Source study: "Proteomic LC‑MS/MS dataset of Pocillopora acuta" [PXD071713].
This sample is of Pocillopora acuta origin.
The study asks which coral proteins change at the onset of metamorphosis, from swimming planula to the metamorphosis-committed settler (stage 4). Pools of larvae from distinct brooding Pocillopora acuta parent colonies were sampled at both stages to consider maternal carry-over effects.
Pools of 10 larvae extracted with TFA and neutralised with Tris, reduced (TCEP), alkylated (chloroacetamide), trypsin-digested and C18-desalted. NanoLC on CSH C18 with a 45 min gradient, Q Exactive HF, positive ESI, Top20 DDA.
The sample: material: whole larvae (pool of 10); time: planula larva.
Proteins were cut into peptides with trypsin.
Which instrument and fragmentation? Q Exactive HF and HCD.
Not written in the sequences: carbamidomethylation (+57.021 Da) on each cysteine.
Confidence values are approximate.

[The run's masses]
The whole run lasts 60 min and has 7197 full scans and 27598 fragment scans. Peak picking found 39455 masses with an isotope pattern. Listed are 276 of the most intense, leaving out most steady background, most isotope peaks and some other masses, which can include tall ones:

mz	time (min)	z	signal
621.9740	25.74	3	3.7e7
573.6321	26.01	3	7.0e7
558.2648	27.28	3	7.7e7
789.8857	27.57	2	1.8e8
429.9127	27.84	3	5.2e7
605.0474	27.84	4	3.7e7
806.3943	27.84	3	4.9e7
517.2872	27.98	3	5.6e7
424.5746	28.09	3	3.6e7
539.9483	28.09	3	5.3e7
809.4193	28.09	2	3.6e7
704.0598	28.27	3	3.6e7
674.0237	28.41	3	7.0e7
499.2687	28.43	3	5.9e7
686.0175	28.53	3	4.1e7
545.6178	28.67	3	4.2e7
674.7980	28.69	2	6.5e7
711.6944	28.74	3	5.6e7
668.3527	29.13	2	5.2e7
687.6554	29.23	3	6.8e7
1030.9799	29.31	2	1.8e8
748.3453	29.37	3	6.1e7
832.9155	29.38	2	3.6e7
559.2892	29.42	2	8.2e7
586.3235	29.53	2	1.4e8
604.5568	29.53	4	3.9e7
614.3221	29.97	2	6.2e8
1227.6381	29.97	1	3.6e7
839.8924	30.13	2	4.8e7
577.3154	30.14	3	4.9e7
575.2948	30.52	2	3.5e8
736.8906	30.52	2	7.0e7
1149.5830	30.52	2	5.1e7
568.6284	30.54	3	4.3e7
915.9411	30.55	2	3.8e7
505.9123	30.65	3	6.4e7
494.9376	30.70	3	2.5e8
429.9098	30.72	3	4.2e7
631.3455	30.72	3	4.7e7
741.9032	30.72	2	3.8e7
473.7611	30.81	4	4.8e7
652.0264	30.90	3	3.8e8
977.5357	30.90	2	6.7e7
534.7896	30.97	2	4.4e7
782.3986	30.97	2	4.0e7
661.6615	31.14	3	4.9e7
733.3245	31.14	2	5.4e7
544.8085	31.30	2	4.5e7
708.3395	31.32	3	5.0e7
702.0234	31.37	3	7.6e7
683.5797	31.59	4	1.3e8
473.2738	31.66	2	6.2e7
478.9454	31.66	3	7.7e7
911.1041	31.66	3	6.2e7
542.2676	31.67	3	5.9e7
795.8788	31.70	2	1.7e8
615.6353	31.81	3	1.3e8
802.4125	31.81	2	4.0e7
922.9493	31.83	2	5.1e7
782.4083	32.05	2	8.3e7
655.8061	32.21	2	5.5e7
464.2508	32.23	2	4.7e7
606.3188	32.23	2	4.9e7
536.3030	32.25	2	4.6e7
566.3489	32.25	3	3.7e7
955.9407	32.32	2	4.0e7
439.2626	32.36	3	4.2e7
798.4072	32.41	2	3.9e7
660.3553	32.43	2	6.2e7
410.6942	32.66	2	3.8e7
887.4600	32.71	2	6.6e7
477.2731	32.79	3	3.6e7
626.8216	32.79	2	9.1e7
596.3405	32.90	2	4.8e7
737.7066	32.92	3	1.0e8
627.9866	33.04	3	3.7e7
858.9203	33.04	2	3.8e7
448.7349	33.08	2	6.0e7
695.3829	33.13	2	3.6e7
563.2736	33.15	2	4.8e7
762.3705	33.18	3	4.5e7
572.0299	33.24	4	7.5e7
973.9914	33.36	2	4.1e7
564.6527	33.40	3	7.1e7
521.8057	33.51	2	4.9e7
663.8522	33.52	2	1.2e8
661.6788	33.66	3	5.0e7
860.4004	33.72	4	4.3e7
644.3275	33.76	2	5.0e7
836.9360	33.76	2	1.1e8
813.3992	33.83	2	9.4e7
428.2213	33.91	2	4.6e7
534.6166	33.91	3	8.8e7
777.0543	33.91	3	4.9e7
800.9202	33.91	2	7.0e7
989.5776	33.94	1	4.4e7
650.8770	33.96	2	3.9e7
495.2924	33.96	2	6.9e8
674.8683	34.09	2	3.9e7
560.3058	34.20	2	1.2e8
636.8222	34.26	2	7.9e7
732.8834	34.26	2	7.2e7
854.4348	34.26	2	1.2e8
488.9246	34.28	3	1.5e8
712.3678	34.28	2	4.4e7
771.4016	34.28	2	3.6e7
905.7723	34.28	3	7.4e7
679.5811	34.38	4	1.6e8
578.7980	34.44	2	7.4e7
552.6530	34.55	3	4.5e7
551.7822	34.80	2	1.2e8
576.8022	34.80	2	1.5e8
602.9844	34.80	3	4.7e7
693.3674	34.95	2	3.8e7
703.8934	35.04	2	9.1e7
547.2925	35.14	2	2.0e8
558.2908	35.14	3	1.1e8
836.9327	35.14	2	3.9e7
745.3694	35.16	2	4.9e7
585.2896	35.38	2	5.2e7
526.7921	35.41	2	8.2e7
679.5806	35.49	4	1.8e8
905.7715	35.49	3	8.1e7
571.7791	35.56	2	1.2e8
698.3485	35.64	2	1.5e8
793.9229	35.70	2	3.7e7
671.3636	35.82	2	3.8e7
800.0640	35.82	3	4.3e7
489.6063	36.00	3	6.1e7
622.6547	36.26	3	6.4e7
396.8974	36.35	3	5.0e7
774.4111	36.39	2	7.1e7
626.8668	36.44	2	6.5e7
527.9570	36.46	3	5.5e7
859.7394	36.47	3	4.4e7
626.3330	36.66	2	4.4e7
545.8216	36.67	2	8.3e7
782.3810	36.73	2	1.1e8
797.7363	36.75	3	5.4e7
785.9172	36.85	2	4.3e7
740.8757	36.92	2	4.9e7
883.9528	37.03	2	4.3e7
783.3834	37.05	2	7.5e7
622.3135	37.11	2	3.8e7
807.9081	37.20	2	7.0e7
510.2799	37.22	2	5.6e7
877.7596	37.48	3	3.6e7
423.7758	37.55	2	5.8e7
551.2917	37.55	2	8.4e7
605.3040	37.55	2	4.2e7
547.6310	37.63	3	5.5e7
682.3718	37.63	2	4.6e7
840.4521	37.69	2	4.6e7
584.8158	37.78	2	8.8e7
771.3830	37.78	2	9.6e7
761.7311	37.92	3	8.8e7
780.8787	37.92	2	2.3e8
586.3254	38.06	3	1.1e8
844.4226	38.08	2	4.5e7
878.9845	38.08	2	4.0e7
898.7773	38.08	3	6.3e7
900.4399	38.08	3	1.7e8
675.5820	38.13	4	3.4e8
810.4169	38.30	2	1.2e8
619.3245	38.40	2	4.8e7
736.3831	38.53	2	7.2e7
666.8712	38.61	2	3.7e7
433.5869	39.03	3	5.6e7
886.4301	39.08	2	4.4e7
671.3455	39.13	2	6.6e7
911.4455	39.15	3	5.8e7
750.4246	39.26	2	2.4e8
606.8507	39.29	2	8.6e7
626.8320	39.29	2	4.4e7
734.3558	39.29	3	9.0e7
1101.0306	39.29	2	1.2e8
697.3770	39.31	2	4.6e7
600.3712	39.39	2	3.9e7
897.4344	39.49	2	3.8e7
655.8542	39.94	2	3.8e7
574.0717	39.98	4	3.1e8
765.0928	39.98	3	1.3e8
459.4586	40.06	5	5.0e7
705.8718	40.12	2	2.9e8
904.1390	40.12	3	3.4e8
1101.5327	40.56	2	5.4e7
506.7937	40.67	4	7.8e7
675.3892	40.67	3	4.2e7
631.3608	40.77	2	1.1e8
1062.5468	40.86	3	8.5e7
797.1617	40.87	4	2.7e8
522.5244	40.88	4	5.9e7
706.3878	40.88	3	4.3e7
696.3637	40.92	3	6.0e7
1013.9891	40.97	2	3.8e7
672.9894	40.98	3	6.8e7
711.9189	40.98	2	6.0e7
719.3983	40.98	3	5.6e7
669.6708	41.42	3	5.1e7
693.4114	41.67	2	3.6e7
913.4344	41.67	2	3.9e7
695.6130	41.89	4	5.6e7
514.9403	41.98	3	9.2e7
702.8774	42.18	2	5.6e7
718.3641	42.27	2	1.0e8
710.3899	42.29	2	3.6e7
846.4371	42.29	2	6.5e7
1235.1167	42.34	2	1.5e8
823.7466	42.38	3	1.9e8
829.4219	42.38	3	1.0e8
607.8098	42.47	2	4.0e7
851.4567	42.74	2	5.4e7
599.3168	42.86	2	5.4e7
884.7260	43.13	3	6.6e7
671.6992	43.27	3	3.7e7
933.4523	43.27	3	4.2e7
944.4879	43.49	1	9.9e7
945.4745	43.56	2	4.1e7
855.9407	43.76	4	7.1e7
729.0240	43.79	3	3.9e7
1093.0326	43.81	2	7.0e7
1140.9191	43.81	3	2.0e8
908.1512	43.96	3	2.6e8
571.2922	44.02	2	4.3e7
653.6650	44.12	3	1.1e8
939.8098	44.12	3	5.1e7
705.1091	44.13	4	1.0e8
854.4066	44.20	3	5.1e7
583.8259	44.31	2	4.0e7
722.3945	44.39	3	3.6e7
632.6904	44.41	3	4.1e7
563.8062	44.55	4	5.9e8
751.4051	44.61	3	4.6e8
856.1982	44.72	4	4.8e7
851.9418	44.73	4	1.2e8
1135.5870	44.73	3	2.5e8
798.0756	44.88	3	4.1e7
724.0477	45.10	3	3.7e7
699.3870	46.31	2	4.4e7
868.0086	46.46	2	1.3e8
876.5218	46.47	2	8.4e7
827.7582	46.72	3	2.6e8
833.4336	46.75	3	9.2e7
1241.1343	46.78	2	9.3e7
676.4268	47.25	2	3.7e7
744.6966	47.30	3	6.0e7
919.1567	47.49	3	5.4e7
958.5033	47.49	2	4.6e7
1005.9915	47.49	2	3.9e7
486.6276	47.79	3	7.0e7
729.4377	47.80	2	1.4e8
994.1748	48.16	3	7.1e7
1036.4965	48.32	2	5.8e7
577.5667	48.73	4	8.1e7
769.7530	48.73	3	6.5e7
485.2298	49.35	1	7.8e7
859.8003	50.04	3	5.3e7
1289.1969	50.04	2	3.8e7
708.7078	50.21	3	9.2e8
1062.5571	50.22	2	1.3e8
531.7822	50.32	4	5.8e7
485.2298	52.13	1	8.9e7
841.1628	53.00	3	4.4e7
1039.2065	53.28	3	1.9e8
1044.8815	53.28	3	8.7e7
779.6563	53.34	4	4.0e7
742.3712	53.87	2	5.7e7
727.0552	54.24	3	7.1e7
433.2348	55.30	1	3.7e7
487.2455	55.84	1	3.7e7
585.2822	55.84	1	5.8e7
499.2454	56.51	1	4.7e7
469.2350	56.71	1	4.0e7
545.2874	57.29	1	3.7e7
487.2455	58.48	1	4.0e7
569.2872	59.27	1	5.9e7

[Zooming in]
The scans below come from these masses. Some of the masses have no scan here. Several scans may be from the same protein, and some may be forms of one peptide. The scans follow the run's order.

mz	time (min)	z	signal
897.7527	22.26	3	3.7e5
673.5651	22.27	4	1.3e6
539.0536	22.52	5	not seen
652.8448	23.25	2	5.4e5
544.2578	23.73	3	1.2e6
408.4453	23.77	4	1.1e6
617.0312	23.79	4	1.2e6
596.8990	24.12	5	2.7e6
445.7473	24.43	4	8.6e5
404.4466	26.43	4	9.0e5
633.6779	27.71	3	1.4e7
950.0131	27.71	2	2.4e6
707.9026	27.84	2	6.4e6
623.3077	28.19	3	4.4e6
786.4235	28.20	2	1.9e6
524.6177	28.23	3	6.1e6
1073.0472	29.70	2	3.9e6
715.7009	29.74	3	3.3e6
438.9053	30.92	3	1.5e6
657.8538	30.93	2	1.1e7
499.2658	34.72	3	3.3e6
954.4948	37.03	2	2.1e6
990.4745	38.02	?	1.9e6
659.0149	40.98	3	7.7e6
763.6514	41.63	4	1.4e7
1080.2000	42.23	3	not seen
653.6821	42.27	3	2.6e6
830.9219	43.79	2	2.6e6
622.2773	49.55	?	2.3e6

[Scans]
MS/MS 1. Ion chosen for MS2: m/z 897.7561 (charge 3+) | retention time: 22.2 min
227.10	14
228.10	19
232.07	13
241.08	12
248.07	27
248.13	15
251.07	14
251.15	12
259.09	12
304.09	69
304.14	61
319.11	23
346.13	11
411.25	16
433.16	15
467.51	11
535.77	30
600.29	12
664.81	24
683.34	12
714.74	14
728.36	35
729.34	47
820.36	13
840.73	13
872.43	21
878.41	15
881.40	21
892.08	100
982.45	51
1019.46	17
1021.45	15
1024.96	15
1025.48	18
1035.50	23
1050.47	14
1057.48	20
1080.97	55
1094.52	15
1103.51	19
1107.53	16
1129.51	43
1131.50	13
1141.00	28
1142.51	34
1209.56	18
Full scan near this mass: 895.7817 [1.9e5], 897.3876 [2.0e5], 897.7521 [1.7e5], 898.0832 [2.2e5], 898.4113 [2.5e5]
Potential peptides:
#1 AREELEARDEEEQAYFANEHVR - 90%
Labelled peaks: 241.08 int(EE-H2O) | 259.09 int(EE) | 411.25 y3 | 535.77 b9^2+ | 600.29 b10^2+ | 664.81 b11^2+ | 728.36 b6 | 729.34 b12^2+ | 820.36 b14-NH3^2+ | 872.43 y7 | 892.08 precursor-NH3^3+ | 982.45 y16^2+ | 1019.46 b17^2+ | 1035.50 y8 | 1094.52 y18-H2O^2+ | 1103.51 y18^2+ | 1141.00 b19^2+

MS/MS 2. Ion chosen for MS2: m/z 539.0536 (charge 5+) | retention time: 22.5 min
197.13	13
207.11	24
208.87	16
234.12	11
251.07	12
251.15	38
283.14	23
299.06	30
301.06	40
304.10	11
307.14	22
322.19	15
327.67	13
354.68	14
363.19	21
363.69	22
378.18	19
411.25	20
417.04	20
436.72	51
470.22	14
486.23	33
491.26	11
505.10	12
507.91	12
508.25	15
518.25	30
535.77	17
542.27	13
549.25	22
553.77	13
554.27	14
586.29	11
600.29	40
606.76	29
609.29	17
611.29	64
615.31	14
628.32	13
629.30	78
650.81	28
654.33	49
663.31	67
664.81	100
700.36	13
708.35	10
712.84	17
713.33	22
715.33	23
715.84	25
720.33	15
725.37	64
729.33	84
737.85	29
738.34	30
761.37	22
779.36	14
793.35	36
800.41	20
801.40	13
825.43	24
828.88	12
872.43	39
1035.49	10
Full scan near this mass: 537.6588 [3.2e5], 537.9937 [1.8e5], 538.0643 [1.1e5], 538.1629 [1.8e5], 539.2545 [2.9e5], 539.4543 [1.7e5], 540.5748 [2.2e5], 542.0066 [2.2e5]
The same neutral mass as scan 1, in a different charge state and at about the same time. Shared peaks include that scan's b9^2+, b10^2+, b11^2+, b12^2+, y3, y7 and y8.
Potential peptides:
#1 AREELEARDEEEQAYFANEHVR - 99%
Labelled peaks: 327.67 y5^2+ | 354.68 y6-NH3^2+ | 363.19 y6^2+ | 411.25 y3 | 436.72 y7^2+ | 486.23 b4 | 518.25 y8^2+ | 535.77 b9^2+ | 553.77 y9^2+ | 554.27 y9^2+ iso1 | 600.29 b10^2+ | 609.29 y10-NH3^2+ | 654.33 y5 | 664.81 b11^2+ | 708.35 y6-NH3 | 720.33 b12-H2O^2+ | 725.37 y6 | 729.33 b12^2+ | 737.85 y12-H2O^2+ | 738.34 y12-NH3^2+ | 793.35 b13^2+ | 828.88 b14^2+ | 872.43 y7 | 1035.49 y8

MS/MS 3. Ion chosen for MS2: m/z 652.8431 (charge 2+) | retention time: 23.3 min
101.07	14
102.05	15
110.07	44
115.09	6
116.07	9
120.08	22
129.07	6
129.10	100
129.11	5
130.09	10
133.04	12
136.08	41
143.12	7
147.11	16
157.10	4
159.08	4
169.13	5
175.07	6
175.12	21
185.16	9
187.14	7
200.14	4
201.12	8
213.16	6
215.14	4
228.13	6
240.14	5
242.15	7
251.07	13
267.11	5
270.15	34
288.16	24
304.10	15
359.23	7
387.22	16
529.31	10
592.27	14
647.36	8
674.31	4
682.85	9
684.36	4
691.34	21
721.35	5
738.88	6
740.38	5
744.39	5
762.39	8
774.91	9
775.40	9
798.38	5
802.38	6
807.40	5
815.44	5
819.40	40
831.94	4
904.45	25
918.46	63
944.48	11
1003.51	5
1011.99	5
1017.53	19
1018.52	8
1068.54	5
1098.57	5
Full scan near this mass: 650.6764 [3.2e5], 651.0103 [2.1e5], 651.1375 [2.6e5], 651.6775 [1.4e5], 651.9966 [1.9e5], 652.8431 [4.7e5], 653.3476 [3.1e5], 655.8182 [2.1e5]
Potential peptides:
#1 SSLVVQVNSSER - 99%
Labelled peaks: 101.07 Imm-Q | 102.05 Imm-E | 129.11 Imm-R | 175.07 b2 | 175.12 y1 | 270.15 b3-H2O | 288.16 b3 | 359.23 a4 | 387.22 b4 | 592.27 y5 | 674.31 y6-NH3 | 691.34 y6 | 819.40 y7 | 918.46 y8 | 1017.53 y9

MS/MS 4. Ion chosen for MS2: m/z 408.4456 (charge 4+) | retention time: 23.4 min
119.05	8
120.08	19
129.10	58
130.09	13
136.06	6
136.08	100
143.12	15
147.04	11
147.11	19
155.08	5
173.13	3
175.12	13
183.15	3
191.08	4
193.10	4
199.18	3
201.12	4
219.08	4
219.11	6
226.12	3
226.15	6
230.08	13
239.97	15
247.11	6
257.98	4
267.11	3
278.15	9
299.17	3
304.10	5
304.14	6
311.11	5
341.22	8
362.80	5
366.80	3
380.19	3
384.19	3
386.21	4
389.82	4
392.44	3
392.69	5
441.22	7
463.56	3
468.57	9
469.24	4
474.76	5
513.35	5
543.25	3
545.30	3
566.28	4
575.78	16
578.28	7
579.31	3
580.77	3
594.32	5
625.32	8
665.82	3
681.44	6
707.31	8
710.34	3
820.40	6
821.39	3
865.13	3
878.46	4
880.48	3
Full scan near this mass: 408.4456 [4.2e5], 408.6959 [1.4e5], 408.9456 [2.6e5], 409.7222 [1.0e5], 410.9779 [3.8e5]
Potential peptides:
#1 YM[+15.9949]AVSDKLEHYMK - 99%
Labelled peaks: 129.10 y1-H2O | 130.09 y1-NH3 | 136.08 Imm-Y | 147.11 y1 | 247.11 b2-CH4SO | 278.15 y2 | 311.11 b2 | 380.19 int(LEH) | 384.19 y9^3+ | 392.44 precursor-CH4SO^4+ | 392.69 precursor-CH4SO^4+ iso1 | 441.22 y3 | 474.76 y7^2+ | 543.25 int(LEHY) | 575.78 y9^2+ | 578.28 y4 | 625.32 y10^2+ | 707.31 y5 | 820.40 y6

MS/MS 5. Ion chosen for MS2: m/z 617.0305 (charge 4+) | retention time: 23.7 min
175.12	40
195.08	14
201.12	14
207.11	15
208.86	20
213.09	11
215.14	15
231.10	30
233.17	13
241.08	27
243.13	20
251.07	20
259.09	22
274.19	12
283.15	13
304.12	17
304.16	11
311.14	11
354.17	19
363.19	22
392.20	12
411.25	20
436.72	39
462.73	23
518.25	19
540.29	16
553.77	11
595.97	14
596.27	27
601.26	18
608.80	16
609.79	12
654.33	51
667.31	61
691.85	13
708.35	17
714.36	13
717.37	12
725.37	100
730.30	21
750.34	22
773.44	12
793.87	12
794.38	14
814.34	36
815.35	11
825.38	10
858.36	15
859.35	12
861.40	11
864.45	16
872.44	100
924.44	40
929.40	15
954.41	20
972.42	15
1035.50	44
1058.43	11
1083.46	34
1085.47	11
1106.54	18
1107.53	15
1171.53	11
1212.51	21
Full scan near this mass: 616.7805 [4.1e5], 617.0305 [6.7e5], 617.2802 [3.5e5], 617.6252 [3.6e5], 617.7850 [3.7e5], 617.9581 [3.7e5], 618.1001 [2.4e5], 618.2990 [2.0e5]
Potential peptides:
#1 EELEARDEEEQAYFANEHVR isolated at M+1 - 98%
Labelled peaks: 175.12 y1 | 215.14 int(EL-CO) | 231.10 a2 | 241.08 b2-H2O | 243.13 int(EL) | 259.09 b2 | 274.19 y2 | 283.15 int(YF-CO) | 311.14 int(YF) | 354.17 b3-H2O | 363.19 y6^2+ | 411.25 y3 | 436.72 y7^2+ | 518.25 y8^2+ | 540.29 y4 | 553.77 y9^2+ | 608.80 y10-H2O^2+ | 654.33 y5 | 708.35 y6-NH3 | 725.37 y6 | 825.38 b7-H2O | 872.44 y7 | 954.41 b8-H2O | 972.42 b8 | 1035.50 y8 | 1083.46 b9-H2O | 1106.54 y9 | 1212.51 b10-H2O

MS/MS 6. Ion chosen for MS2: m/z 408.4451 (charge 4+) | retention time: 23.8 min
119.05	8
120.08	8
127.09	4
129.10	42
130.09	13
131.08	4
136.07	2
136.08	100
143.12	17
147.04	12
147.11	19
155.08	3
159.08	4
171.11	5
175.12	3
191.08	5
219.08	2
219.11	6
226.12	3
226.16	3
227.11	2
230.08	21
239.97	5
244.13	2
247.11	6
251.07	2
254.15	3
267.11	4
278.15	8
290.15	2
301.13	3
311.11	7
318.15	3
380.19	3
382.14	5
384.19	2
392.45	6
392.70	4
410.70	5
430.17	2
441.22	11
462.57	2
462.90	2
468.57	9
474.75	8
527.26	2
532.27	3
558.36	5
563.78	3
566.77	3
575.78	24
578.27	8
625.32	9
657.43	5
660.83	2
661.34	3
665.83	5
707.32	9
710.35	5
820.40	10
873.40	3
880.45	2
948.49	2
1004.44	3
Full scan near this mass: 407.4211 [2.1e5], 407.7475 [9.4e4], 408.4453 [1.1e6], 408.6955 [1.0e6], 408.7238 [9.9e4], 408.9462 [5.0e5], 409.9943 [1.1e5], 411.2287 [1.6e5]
Same precursor as scan 4 and at about the same time. The peaks in common include that scan's y3, y4, y5, y6, y7^2+, y9^2+, y9^3+ and y10^2+.
Potential peptides:
#1 YM[+15.9949]AVSDKLEHYMK - 99%
Labelled peaks: 129.10 y1-H2O | 130.09 y1-NH3 | 136.08 Imm-Y | 143.12 int(AV-CO) | 147.11 y1 | 171.11 int(AV) | 191.08 int(M[+15.9949]A-CO) | 219.08 int(M[+15.9949]A) | 244.13 int(DK) | 247.11 b2-CH4SO | 278.15 y2 | 301.13 int(HY) | 311.11 b2 | 318.15 int(M[+15.9949]AV) | 380.19 int(LEH) | 382.14 b3 | 384.19 y9^3+ | 392.45 precursor-CH4SO^4+ | 392.70 precursor-CH4SO^4+ iso1 | 410.70 y6^2+ | 430.17 int(EHY) | 441.22 y3 | 474.75 y7^2+ | 532.27 y8^2+ | 566.77 y9-H2O^2+ | 575.78 y9^2+ | 578.27 y4 | 625.32 y10^2+ | 660.83 y11^2+ | 661.34 y11^2+ iso1 | 707.32 y5 | 820.40 y6 | 948.49 y7

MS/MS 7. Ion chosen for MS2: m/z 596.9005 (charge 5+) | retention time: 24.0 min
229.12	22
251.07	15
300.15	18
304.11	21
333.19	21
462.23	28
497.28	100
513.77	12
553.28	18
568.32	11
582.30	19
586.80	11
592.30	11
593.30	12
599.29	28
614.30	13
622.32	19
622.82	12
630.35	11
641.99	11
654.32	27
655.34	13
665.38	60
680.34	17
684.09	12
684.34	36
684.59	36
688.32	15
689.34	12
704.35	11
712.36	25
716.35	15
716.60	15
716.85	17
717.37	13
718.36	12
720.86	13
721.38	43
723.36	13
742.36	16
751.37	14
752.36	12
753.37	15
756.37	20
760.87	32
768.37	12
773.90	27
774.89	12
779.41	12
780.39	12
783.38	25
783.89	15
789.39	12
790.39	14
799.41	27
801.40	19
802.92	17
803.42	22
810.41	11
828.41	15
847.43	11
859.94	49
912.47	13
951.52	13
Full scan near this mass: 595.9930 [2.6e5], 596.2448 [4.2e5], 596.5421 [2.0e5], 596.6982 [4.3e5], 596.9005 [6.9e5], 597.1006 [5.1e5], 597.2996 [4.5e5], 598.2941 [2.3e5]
Potential peptides:
#1 VEQEKVDLDTEKSSLDHNLSIHEASR isolated at M+1 - 99%
Labelled peaks: 229.12 b2 | 300.15 y5^2+ | 333.19 y3 | 462.23 y4 | 513.77 y9^2+ | 582.30 y10^2+ | 593.30 precursor-NH3^5+ | 599.29 y5 | 641.99 y17^3+ | 680.34 y18^3+ | 742.36 b13-H2O^2+ | 751.37 b13^2+ | 756.37 y20^3+ | 783.38 y14^2+ | 789.39 y21^3+ | 799.41 y7 | 810.41 b7-H2O | 828.41 b7 | 847.43 y15^2+

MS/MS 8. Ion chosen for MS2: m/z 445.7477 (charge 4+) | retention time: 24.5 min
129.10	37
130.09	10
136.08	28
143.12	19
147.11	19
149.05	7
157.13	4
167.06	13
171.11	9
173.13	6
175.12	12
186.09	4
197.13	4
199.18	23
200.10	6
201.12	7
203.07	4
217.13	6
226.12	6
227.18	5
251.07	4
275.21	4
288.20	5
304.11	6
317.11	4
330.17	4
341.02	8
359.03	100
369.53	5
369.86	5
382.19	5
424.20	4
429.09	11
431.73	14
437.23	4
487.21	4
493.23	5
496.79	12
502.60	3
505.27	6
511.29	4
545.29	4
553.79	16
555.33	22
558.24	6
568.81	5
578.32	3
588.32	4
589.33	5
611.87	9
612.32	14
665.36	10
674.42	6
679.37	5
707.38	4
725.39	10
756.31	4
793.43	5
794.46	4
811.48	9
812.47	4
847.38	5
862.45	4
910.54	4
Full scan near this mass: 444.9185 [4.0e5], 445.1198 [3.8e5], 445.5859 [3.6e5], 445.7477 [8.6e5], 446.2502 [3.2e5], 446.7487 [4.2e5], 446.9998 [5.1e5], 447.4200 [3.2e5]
Potential peptides:
#1 AVSDNALAQVHSAIQKK - 99%
Labelled peaks: 129.10 y1-H2O | 130.09 y1-NH3 | 143.12 a2 | 147.11 y1 | 171.11 b2 | 275.21 y2 | 317.11 int(SDN) | 487.21 b5 | 511.29 y9-NH3^2+ | 545.29 b16^3+ | 553.79 b11^2+ | 555.33 y10^2+ | 558.24 b6 | 611.87 y11^2+ | 674.42 y6 | 794.46 y7-NH3 | 811.48 y7 | 910.54 y8

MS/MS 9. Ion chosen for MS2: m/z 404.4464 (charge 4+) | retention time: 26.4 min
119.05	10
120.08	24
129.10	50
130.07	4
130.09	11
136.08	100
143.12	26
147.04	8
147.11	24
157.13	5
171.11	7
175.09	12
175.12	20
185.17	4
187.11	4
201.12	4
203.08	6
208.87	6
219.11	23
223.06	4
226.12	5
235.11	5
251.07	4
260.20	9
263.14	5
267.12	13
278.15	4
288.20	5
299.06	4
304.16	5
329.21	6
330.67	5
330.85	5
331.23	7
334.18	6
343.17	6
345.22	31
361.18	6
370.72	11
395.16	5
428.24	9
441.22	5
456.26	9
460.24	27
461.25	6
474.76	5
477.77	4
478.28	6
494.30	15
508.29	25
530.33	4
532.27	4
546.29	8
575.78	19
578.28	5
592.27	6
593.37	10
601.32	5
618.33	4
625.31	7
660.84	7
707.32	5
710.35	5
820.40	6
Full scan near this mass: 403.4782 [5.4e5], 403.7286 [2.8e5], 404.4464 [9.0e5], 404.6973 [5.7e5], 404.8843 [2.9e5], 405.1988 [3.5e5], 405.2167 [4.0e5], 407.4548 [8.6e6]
Relative to scan 6, the neutral mass is about 15.99 Da lighter. The peaks in common include that scan's y4, y5, y6, y7^2+, y8^2+, y9^2+, y10^2+ and y11^2+.
Potential peptides:
#1 YMAVSDKLEHYMK - 99%
Labelled peaks: 129.10 y1-H2O | 130.09 y1-NH3 | 136.08 Imm-Y | 147.11 y1 | 267.12 a2 | 278.15 y2 | 441.22 y3 | 474.76 y7^2+ | 508.29 int(KLEH) | 532.27 y8^2+ | 575.78 y9^2+ | 578.28 y4 | 625.31 y10^2+ | 660.84 y11^2+ | 707.32 y5 | 820.40 y6

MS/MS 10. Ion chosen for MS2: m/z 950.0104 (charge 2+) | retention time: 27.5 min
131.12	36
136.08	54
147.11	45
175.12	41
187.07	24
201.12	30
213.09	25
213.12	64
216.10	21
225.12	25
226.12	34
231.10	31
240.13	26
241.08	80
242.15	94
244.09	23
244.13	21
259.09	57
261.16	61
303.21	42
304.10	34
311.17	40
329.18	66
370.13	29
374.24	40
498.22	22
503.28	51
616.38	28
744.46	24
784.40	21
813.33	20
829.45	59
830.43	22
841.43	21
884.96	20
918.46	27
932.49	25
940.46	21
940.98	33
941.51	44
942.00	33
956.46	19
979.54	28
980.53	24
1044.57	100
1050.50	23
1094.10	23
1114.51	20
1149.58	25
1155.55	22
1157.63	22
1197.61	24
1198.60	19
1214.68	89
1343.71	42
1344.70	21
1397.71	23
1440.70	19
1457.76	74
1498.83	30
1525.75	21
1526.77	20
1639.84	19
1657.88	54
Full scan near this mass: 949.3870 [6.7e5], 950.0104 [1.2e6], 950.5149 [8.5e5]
Potential peptides:
#1 LQSLNEGLGQDKIELNK - 99%
Labelled peaks: 147.11 y1 | 187.07 int(EG) | 201.12 int(SL) | 216.10 int(QS) | 225.12 b2-NH3 | 242.15 b2 | 244.09 int(NE) | 244.13 y2-NH3 | 261.16 y2 | 311.17 b3-H2O | 329.18 b3 | 374.24 y3 | 503.28 y4 | 744.46 y6 | 829.45 y15^2+ | 884.96 y16-NH3^2+ | 1044.57 y9 | 1155.55 b11 | 1214.68 y11 | 1343.71 y12 | 1457.76 y13 | 1639.84 y15-H2O | 1657.88 y15

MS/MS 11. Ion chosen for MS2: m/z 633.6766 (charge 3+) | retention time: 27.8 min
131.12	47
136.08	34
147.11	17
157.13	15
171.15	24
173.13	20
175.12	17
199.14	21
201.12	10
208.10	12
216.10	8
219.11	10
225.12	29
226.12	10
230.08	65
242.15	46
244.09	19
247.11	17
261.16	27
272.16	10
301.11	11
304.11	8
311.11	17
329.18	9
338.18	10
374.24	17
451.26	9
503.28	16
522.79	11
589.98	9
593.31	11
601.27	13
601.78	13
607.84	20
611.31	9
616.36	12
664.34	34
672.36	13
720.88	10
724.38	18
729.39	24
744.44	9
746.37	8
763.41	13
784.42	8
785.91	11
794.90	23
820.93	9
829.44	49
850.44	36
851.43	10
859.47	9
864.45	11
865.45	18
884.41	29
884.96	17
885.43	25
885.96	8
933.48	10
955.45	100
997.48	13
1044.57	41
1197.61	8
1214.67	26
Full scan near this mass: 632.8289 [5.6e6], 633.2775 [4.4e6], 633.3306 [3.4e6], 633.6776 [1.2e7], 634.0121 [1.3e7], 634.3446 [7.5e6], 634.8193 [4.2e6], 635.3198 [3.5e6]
The same neutral mass as scan 10, at another charge and at about the same time. Recurring here: scan 10's b3, y1, y2, y3, y4, y9, y11 and y15^2+.
Potential peptides:
#1 LQSLNEGLGQDKIELNK - 99%
Labelled peaks: 147.11 y1 | 225.12 b2-NH3 | 242.15 b2 | 261.16 y2 | 301.11 int(NEG) | 329.18 b3 | 374.24 y3 | 503.28 y4 | 522.79 y9^2+ | 607.84 y11^2+ | 616.36 y5 | 672.36 y12^2+ | 720.88 y13-NH3^2+ | 729.39 y13^2+ | 785.91 y14^2+ | 820.93 y15-NH3^2+ | 829.44 y15^2+ | 884.96 y16-NH3^2+ | 1044.57 y9 | 1214.67 y11

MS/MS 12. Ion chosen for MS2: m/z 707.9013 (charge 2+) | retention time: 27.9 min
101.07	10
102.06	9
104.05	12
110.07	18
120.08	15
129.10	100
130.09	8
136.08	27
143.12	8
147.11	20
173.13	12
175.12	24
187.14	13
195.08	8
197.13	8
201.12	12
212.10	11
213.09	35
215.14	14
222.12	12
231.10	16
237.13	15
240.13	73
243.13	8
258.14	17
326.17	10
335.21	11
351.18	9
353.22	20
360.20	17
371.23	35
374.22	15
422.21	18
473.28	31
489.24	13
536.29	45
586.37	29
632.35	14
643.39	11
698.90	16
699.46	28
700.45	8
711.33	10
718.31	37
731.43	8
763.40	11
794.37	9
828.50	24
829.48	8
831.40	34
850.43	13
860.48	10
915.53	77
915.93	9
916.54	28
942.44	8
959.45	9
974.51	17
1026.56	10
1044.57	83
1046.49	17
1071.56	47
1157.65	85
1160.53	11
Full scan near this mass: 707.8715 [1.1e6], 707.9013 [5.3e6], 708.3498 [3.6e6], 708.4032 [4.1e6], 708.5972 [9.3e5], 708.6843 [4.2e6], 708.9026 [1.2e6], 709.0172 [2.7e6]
Potential peptides:
#1 EKLESELILANR - 99%
Labelled peaks: 102.06 a1 | 175.12 y1 | 215.14 int(LE-CO) | 240.13 b2-H2O | 243.13 int(LE) | 258.14 b2 | 353.22 b3-H2O | 360.20 y3 | 371.23 b3 | 473.28 y4 | 586.37 y5 | 698.90 precursor-H2O^2+ | 828.50 y7 | 915.53 y8 | 1026.56 y9-H2O | 1044.57 y9 | 1157.65 y10
Probable second peptide in the scan: VHNAPIMSLNSQLNDDAQR [z=3] - 237.13 b2 | 351.18 b3 | 374.22 y3 | 422.21 b4 | 489.24 y4 | 632.35 b6 | 718.31 y6 | 831.40 y7 | 850.43 b8 | 959.45 y8 | 1046.49 y9 | 1160.53 y10

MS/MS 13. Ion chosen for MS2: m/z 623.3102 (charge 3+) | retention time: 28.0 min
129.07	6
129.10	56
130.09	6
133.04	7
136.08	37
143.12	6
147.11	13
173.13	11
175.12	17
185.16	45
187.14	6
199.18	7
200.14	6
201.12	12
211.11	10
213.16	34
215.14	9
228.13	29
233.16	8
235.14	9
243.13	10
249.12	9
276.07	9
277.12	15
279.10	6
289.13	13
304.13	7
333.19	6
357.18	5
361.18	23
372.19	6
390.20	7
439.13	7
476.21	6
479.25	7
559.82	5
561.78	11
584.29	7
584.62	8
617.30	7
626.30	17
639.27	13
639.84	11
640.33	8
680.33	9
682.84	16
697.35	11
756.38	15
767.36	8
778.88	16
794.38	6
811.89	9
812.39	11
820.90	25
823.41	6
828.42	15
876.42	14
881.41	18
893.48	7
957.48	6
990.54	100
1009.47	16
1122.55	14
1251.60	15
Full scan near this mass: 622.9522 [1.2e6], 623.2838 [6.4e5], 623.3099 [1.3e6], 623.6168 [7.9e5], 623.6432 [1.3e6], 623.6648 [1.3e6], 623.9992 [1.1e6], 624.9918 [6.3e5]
Potential peptides:
#1 VQEFIELQNKYDGER - 99%
Labelled peaks: 136.08 Imm-Y | 175.12 y1 | 200.14 a2 | 211.11 b2-NH3 | 228.13 b2 | 357.18 b3 | 361.18 y3 | 372.19 int(EFI-H2O) | 390.20 int(EFI) | 476.21 y4 | 561.78 y9^2+ | 626.30 y10^2+ | 639.27 y5 | 682.84 y11^2+ | 756.38 y12^2+ | 811.89 y13-H2O^2+ | 812.39 y13-H2O^2+ iso1 | 820.90 y13^2+ | 876.42 y14-NH3^2+ | 881.41 y7 | 1009.47 y8 | 1122.55 y9 | 1251.60 y10

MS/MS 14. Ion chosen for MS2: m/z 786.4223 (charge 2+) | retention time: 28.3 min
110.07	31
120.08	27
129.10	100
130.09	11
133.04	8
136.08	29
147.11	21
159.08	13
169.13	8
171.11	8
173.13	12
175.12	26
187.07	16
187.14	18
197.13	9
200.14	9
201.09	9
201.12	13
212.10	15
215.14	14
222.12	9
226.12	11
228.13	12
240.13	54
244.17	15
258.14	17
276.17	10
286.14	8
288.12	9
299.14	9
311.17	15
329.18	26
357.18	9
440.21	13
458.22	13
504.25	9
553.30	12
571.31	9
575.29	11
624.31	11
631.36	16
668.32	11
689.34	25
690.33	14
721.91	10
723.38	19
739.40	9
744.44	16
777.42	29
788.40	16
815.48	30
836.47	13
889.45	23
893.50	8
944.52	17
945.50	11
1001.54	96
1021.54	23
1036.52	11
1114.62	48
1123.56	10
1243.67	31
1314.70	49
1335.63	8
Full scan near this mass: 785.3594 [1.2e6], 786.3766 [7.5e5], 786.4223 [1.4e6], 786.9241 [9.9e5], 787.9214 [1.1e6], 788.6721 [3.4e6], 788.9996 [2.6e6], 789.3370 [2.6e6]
Potential peptides:
#1 EKAELGEALNQITR - 99%
Labelled peaks: 171.11 int(LG) | 175.12 y1 | 187.07 int(GE) | 187.14 int(IT-CO) | 197.13 int(IT-H2O) | 200.14 int(KA) | 201.09 int(AE) | 215.14 int(IT) | 228.13 int(LN) | 240.13 b2-H2O | 258.14 b2 | 276.17 y2 | 311.17 b3-H2O | 329.18 b3 | 440.21 b4-H2O | 458.22 b4 | 553.30 b5-H2O | 571.31 b5 | 631.36 y5 | 721.91 y13^2+ | 744.44 y6 | 777.42 precursor-H2O^2+ | 815.48 y7 | 944.52 y8 | 1001.54 y9 | 1114.62 y10 | 1243.67 y11 | 1314.70 y12
Probable second peptide in the scan: GTGLHSAVLGQPNSFTVNASNAGR [z=3] - 159.08 b2 | 504.25 y5 | 575.29 y6 | 624.31 b7 | 689.34 y7 | 723.38 b8 | 788.40 y8 | 836.47 b9 | 889.45 y9 | 1021.54 b11 | 1036.52 y10 | 1123.56 y11

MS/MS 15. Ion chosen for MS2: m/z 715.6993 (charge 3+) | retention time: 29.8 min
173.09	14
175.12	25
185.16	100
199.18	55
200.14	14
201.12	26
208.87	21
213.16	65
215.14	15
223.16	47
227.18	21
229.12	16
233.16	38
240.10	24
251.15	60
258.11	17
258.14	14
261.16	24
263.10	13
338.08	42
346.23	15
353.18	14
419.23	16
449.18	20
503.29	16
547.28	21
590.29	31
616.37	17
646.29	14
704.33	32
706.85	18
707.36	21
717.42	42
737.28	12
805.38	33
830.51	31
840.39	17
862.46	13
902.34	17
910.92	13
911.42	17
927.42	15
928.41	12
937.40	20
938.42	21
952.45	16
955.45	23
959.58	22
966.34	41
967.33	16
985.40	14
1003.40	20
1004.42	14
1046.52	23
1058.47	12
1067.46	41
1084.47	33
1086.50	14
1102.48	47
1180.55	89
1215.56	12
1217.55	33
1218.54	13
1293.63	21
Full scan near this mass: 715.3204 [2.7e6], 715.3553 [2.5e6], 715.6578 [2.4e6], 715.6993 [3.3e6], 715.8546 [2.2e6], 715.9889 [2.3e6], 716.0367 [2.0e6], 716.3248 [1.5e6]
Potential peptides:
#1 EQLDQATSANQQLTLDIQK isolated at M+1 - 85%
Labelled peaks: 240.10 b2-H2O | 258.11 b2 | 258.14 y2-NH3 | 353.18 b3-H2O | 503.29 y4 | 616.37 y5 | 717.42 y6 | 830.51 y7 | 927.42 b9-NH3 | 1058.47 b10

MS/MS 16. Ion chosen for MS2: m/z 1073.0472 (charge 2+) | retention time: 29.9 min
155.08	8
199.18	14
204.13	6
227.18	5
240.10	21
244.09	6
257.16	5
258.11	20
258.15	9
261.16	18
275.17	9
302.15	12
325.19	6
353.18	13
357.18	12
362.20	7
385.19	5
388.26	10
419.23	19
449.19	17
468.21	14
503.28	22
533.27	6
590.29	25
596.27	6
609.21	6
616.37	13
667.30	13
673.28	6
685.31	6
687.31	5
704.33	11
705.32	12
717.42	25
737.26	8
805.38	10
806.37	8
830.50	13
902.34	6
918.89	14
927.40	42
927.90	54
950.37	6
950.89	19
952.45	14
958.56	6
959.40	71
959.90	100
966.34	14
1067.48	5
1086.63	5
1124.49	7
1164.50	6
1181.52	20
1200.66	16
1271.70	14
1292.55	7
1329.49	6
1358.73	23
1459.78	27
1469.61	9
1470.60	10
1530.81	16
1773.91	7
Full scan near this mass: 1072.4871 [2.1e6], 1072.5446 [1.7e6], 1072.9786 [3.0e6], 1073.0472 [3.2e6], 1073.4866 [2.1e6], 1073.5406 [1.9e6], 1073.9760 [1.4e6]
Potential peptides:
#1 EQLDQATSANQQLTLDIQK isolated at M+1 - 99%
Labelled peaks: 240.10 b2-H2O | 257.16 y2-H2O | 258.11 b2 | 258.15 y2-NH3 | 275.17 y2 | 353.18 b3-H2O | 357.18 int(QLD) | 388.26 y3 | 468.21 b4-H2O | 503.28 y4 | 596.27 b5-H2O | 616.37 y5 | 667.30 b6-H2O | 685.31 b6 | 717.42 y6 | 830.50 y7 | 927.40 b9-NH3 | 958.56 y8 | 1200.66 y10 | 1271.70 y11 | 1358.73 y12 | 1459.78 y13 | 1530.81 y14 | 1773.91 y16

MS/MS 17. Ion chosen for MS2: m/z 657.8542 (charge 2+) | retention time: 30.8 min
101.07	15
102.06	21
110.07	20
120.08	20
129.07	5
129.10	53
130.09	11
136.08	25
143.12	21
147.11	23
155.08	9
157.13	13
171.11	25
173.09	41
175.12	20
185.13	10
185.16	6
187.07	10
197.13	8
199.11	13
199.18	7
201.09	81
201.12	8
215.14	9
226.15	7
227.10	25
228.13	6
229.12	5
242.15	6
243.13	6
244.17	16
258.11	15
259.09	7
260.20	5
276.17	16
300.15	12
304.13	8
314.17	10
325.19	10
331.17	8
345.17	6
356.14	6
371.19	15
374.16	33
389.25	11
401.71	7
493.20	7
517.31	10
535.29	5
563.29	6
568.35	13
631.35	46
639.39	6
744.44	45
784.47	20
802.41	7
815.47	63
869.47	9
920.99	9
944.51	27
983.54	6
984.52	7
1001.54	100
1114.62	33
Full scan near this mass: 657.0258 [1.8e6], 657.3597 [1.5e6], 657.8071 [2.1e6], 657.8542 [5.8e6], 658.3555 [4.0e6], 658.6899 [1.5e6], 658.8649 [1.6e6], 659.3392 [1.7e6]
Against scan 14, this peptide measures about 257.14 Da lighter. The peaks in common include that scan's y1, y2, y5, y6, y7, y8, y9 and y10. Shifted by that mass: that scan's b4 to 201.09 (b2 here), b5 to 314.17 (b3 here).
Potential peptides:
#1 AELGEALNQITR - 99%
Labelled peaks: 101.07 Imm-Q | 102.06 Imm-E | 143.12 int(LG-CO) | 157.13 int(AL-CO) | 171.11 int(LG) | 173.09 a2 | 175.12 y1 | 185.13 int(AL) | 187.07 int(GE) | 197.13 int(IT-H2O) | 201.09 b2 | 215.14 int(IT) | 228.13 int(LN) | 242.15 int(QI) | 243.13 int(EL) | 258.11 int(GEA) | 276.17 y2 | 300.15 int(ELG) | 314.17 b3 | 371.19 b4 | 389.25 y3 | 517.31 y4 | 631.35 y5 | 744.44 y6 | 815.47 y7 | 944.51 y8 | 984.52 y9-NH3 | 1001.54 y9 | 1114.62 y10

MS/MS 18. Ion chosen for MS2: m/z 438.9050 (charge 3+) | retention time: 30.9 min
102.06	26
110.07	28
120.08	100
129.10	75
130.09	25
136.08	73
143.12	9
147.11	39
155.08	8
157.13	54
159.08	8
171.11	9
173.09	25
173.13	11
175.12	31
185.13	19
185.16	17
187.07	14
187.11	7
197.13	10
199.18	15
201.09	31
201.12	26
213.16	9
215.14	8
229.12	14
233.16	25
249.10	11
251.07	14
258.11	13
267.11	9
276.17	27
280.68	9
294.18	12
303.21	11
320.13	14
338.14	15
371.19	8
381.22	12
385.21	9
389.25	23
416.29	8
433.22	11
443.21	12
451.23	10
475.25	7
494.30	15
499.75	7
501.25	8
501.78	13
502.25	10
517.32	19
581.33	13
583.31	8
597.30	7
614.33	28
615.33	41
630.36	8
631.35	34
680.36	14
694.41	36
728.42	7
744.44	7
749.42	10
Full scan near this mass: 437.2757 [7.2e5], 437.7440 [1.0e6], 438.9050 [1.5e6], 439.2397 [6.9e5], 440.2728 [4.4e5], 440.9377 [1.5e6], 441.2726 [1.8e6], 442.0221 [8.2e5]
Same neutral mass as scan 17, in a different charge state and at about the same time. The peaks in common include scan 17's b2, b4, y1, y2, y3, y5 and y6.
Potential peptides:
#1 AELGEALNQITR - 99%
Labelled peaks: 102.06 Imm-E | 173.09 a2 | 175.12 y1 | 201.09 b2 | 276.17 y2 | 371.19 b4 | 389.25 y3 | 614.33 y5-NH3 | 631.35 y5 | 744.44 y6

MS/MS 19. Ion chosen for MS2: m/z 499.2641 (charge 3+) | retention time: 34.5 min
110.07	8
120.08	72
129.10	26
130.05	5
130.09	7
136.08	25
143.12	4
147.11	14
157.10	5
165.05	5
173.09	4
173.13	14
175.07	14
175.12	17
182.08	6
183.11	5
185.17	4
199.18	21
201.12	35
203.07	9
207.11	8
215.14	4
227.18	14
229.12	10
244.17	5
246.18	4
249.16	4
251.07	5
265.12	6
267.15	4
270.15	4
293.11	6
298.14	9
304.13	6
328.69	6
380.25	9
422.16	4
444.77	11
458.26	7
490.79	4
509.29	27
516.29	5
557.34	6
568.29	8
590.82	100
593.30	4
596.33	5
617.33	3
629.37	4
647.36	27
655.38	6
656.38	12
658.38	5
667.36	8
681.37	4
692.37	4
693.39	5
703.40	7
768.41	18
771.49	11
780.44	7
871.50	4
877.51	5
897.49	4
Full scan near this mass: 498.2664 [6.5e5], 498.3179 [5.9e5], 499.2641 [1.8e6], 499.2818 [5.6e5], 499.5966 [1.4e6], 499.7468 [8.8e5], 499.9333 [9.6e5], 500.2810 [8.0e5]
Potential peptides:
#1 DSIYEELLTTRR - 99%
Labelled peaks: 136.08 Imm-Y | 175.07 a2 | 175.12 y1 | 203.07 b2 | 298.14 b3-H2O | 380.25 y6^2+ | 422.16 int(YEE) | 444.77 y7^2+ | 509.29 y8^2+ | 516.29 y4-NH3 | 590.82 y9^2+ | 629.37 y5-NH3 | 647.36 y10^2+ | 871.50 y7-NH3

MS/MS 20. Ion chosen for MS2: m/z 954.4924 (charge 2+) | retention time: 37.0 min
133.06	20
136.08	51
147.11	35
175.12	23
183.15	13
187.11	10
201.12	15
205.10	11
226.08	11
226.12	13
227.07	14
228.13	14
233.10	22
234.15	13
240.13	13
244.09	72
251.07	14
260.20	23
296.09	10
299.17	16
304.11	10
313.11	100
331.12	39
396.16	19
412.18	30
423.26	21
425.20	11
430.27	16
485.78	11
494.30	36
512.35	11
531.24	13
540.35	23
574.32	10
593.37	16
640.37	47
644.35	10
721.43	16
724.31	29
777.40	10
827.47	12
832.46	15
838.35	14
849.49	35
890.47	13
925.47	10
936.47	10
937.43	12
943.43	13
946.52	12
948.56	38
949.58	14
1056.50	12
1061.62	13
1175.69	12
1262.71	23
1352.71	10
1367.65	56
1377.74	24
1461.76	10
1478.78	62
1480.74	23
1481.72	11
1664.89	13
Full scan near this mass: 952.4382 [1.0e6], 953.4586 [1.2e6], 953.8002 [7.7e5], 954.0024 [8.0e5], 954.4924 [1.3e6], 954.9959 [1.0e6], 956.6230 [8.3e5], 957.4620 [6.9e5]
Potential peptides:
#1 DQSVTDSNLVQQVAYLK - 99%
Labelled peaks: 136.08 Imm-Y | 147.11 y1 | 187.11 int(SV) | 201.12 int(VT) | 226.08 b2-H2O | 227.07 b2-NH3 | 228.13 int(NL) | 244.09 b2 | 260.20 y2 | 299.17 int(QVA) | 313.11 b3-H2O | 331.12 b3 | 412.18 b4-H2O | 423.26 y3 | 494.30 y4 | 531.24 b5 | 593.37 y5 | 721.43 y6 | 832.46 y7-NH3 | 849.49 y7 | 948.56 y8 | 1175.69 y10 | 1262.71 y11 | 1377.74 y12 | 1461.76 y13-NH3 | 1478.78 y13 | 1664.89 y15

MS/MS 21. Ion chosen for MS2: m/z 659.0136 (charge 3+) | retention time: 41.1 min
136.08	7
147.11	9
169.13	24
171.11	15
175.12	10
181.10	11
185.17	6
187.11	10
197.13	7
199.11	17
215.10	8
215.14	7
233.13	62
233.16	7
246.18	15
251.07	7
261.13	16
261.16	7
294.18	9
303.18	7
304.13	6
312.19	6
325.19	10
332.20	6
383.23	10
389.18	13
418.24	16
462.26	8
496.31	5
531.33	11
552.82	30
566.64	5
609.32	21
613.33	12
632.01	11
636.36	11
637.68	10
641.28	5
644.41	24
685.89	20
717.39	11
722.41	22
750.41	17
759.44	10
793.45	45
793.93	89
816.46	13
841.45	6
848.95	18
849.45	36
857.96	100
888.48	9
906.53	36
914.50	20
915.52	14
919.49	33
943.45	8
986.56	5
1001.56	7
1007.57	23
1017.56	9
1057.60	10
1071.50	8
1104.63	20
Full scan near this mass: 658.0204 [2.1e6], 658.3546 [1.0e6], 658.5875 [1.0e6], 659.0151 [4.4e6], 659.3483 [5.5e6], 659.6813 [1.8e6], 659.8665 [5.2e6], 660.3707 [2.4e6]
Potential peptides:
#1 M[+15.9949]LQSEVNRLEDLLAATR - 99%
Labelled peaks: 175.12 y1 | 197.13 b2-CH4SO | 233.13 a2 | 261.13 b2 | 325.19 b3-CH4SO | 389.18 b3 | 418.24 y4 | 531.33 y5 | 636.36 y11^2+ | 637.68 precursor-CH4SO^3+ | 644.41 y6 | 685.89 y12^2+ | 750.41 y13^2+ | 759.44 y7 | 793.93 y14^2+ | 848.95 y15-H2O^2+ | 849.45 y15-NH3^2+ | 857.96 y15^2+ | 888.48 y8 | 914.50 y16^2+ | 1001.56 y9

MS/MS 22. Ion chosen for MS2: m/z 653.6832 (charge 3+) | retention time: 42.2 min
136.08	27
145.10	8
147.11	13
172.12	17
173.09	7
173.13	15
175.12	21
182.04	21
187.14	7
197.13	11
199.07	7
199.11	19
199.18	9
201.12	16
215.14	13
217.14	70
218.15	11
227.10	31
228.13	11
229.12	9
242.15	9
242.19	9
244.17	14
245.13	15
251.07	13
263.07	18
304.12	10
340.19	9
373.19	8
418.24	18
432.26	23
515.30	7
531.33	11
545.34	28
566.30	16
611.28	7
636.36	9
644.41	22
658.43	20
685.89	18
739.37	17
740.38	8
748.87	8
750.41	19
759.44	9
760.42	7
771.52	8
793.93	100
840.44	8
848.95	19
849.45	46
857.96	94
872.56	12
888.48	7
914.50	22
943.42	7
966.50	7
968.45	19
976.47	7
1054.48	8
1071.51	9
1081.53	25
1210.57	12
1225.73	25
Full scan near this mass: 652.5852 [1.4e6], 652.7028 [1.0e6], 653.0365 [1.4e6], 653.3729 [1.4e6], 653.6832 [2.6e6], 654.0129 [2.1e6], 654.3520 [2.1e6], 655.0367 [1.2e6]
Against scan 21, the neutral mass is about 15.99 Da lighter. The peaks in common include that scan's y7, y8, y11^2+, y12^2+, y13^2+, y14^2+, y15^2+ and y16^2+. Moved by the same mass: scan 21's b2 to 245.13, b3 to 373.19.
Potential peptides:
#1 MLQSEVNRLEDLLAATR - 99%
Labelled peaks: 145.10 int(AT-CO) | 173.09 int(AT) | 175.12 y1 | 201.12 int(EV-CO) | 217.14 a2 | 229.12 int(EV) | 242.15 int(LQ) | 245.13 b2 | 373.19 b3 | 418.24 y4 | 531.33 y5 | 636.36 y11^2+ | 644.41 y6 | 685.89 y12^2+ | 750.41 y13^2+ | 759.44 y7 | 793.93 y14^2+ | 848.95 y15-H2O^2+ | 849.45 y15-NH3^2+ | 857.96 y15^2+ | 888.48 y8 | 914.50 y16^2+
Probable second peptide in the scan: DM[+15.9949]AGVLKPNAATLLIGSLR [z=3] - 263.07 b2 | 432.26 y4 | 545.34 y5 | 658.43 y6 | 1225.73 y12

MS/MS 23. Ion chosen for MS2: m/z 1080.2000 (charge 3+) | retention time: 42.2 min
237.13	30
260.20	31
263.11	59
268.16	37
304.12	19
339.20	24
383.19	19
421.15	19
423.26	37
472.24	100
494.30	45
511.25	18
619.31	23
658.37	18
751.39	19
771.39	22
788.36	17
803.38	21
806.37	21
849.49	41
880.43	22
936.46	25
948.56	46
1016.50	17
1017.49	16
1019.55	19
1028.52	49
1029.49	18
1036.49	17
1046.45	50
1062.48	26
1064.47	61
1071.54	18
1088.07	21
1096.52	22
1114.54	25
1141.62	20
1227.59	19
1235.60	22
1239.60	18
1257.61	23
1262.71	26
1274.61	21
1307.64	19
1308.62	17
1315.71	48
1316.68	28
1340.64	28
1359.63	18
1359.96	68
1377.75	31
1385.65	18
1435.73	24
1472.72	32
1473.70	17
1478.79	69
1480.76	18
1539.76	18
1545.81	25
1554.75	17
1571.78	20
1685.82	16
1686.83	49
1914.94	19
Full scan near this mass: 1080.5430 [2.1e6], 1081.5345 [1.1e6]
Against scan 20, the neutral mass is about 1330.61 Da heavier. Shared peaks include scan 20's y2, y3, y4, y7, y8, y11, y12 and y13.
Potential peptides:
#1 GGGSPGSGGYSSLPIGDQSVTDSNLVQQVAYLK - 90%
Labelled peaks: 260.20 y2 | 268.16 int(PIG) | 383.19 int(PIGD) | 423.26 y3 | 494.30 y4 | 511.25 int(PIGDQ) | 849.49 y7 | 948.56 y8 | 1046.45 b13-H2O | 1064.47 b13 | 1088.07 y20^2+ | 1262.71 y11 | 1274.61 b15 | 1377.75 y12 | 1478.79 y13

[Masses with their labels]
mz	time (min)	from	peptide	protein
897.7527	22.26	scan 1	AREELEARDEEEQAYFANEHVR	Rootletin-like coiled-coil domain-containing protein (A0A3M6V0K0)
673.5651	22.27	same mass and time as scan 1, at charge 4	AREELEARDEEEQAYFANEHVR	Rootletin-like coiled-coil domain-containing protein (A0A3M6V0K0)
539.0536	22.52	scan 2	AREELEARDEEEQAYFANEHVR	Rootletin-like coiled-coil domain-containing protein (A0A3M6V0K0)
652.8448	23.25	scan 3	SSLVVQVNSSER	Rootletin-like coiled-coil domain-containing protein (A0A3M6V0K0)
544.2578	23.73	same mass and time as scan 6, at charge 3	YM[+15.9949]AVSDKLEHYMK	Rootletin-like coiled-coil domain-containing protein (A0A3M6V0K0)
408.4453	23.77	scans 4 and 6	YM[+15.9949]AVSDKLEHYMK	Rootletin-like coiled-coil domain-containing protein (A0A3M6V0K0)
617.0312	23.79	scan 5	EELEARDEEEQAYFANEHVR isolated at M+1	Rootletin-like coiled-coil domain-containing protein (A0A3M6V0K0)
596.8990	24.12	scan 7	VEQEKVDLDTEKSSLDHNLSIHEASR isolated at M+1	Rootletin-like coiled-coil domain-containing protein (A0A3M6V0K0)
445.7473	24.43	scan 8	AVSDNALAQVHSAIQKK	Rootletin-like coiled-coil domain-containing protein (A0A3M6V0K0)
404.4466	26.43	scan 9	YMAVSDKLEHYMK	Rootletin-like coiled-coil domain-containing protein (A0A3M6V0K0)
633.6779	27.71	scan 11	LQSLNEGLGQDKIELNK	Rootletin-like coiled-coil domain-containing protein (A0A3M6V0K0)
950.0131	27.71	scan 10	LQSLNEGLGQDKIELNK	Rootletin-like coiled-coil domain-containing protein (A0A3M6V0K0)
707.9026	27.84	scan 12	EKLESELILANR	Rootletin-like coiled-coil domain-containing protein (A0A3M6V0K0)
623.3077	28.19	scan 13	VQEFIELQNKYDGER	Rootletin-like coiled-coil domain-containing protein (A0A3M6V0K0)
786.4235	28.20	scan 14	EKAELGEALNQITR	Rootletin-like coiled-coil domain-containing protein (A0A3M6V0K0)
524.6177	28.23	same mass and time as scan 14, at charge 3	EKAELGEALNQITR	Rootletin-like coiled-coil domain-containing protein (A0A3M6V0K0)
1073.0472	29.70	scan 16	EQLDQATSANQQLTLDIQK isolated at M+1	Rootletin-like coiled-coil domain-containing protein (A0A3M6V0K0)
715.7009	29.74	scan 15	EQLDQATSANQQLTLDIQK isolated at M+1	Rootletin-like coiled-coil domain-containing protein (A0A3M6V0K0)
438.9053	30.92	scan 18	AELGEALNQITR	Rootletin-like coiled-coil domain-containing protein (A0A3M6V0K0)
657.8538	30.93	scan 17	AELGEALNQITR	Rootletin-like coiled-coil domain-containing protein (A0A3M6V0K0)
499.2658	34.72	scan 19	DSIYEELLTTRR	Rootletin-like coiled-coil domain-containing protein (A0A3M6V0K0)
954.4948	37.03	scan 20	DQSVTDSNLVQQVAYLK	Rootletin-like coiled-coil domain-containing protein (A0A3M6V0K0)
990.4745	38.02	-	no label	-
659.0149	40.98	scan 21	M[+15.9949]LQSEVNRLEDLLAATR	Rootletin-like coiled-coil domain-containing protein (A0A3M6V0K0)
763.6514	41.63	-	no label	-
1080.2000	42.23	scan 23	GGGSPGSGGYSSLPIGDQSVTDSNLVQQVAYLK	Rootletin-like coiled-coil domain-containing protein (A0A3M6V0K0)
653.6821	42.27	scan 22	MLQSEVNRLEDLLAATR	Rootletin-like coiled-coil domain-containing protein (A0A3M6V0K0)
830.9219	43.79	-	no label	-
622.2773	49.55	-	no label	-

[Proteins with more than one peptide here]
- Scans 1, 2, 3, 4, 5, 6, 7, 8, 9, 10, 11, 12, 13, 14, 15, 16, 17, 18, 19, 20, 21, 22 and 23: 16 peptides of Rootletin-like coiled-coil domain-containing protein (pdam_00009995, A0A3M6V0K0, Pocillopora damicornis). These scans cover residues 72-88, 98-143, 257-275, 283-304, 384-398, 535-551, 761-777, 810-861, 864-875 and 899-910 of its 2148 residues.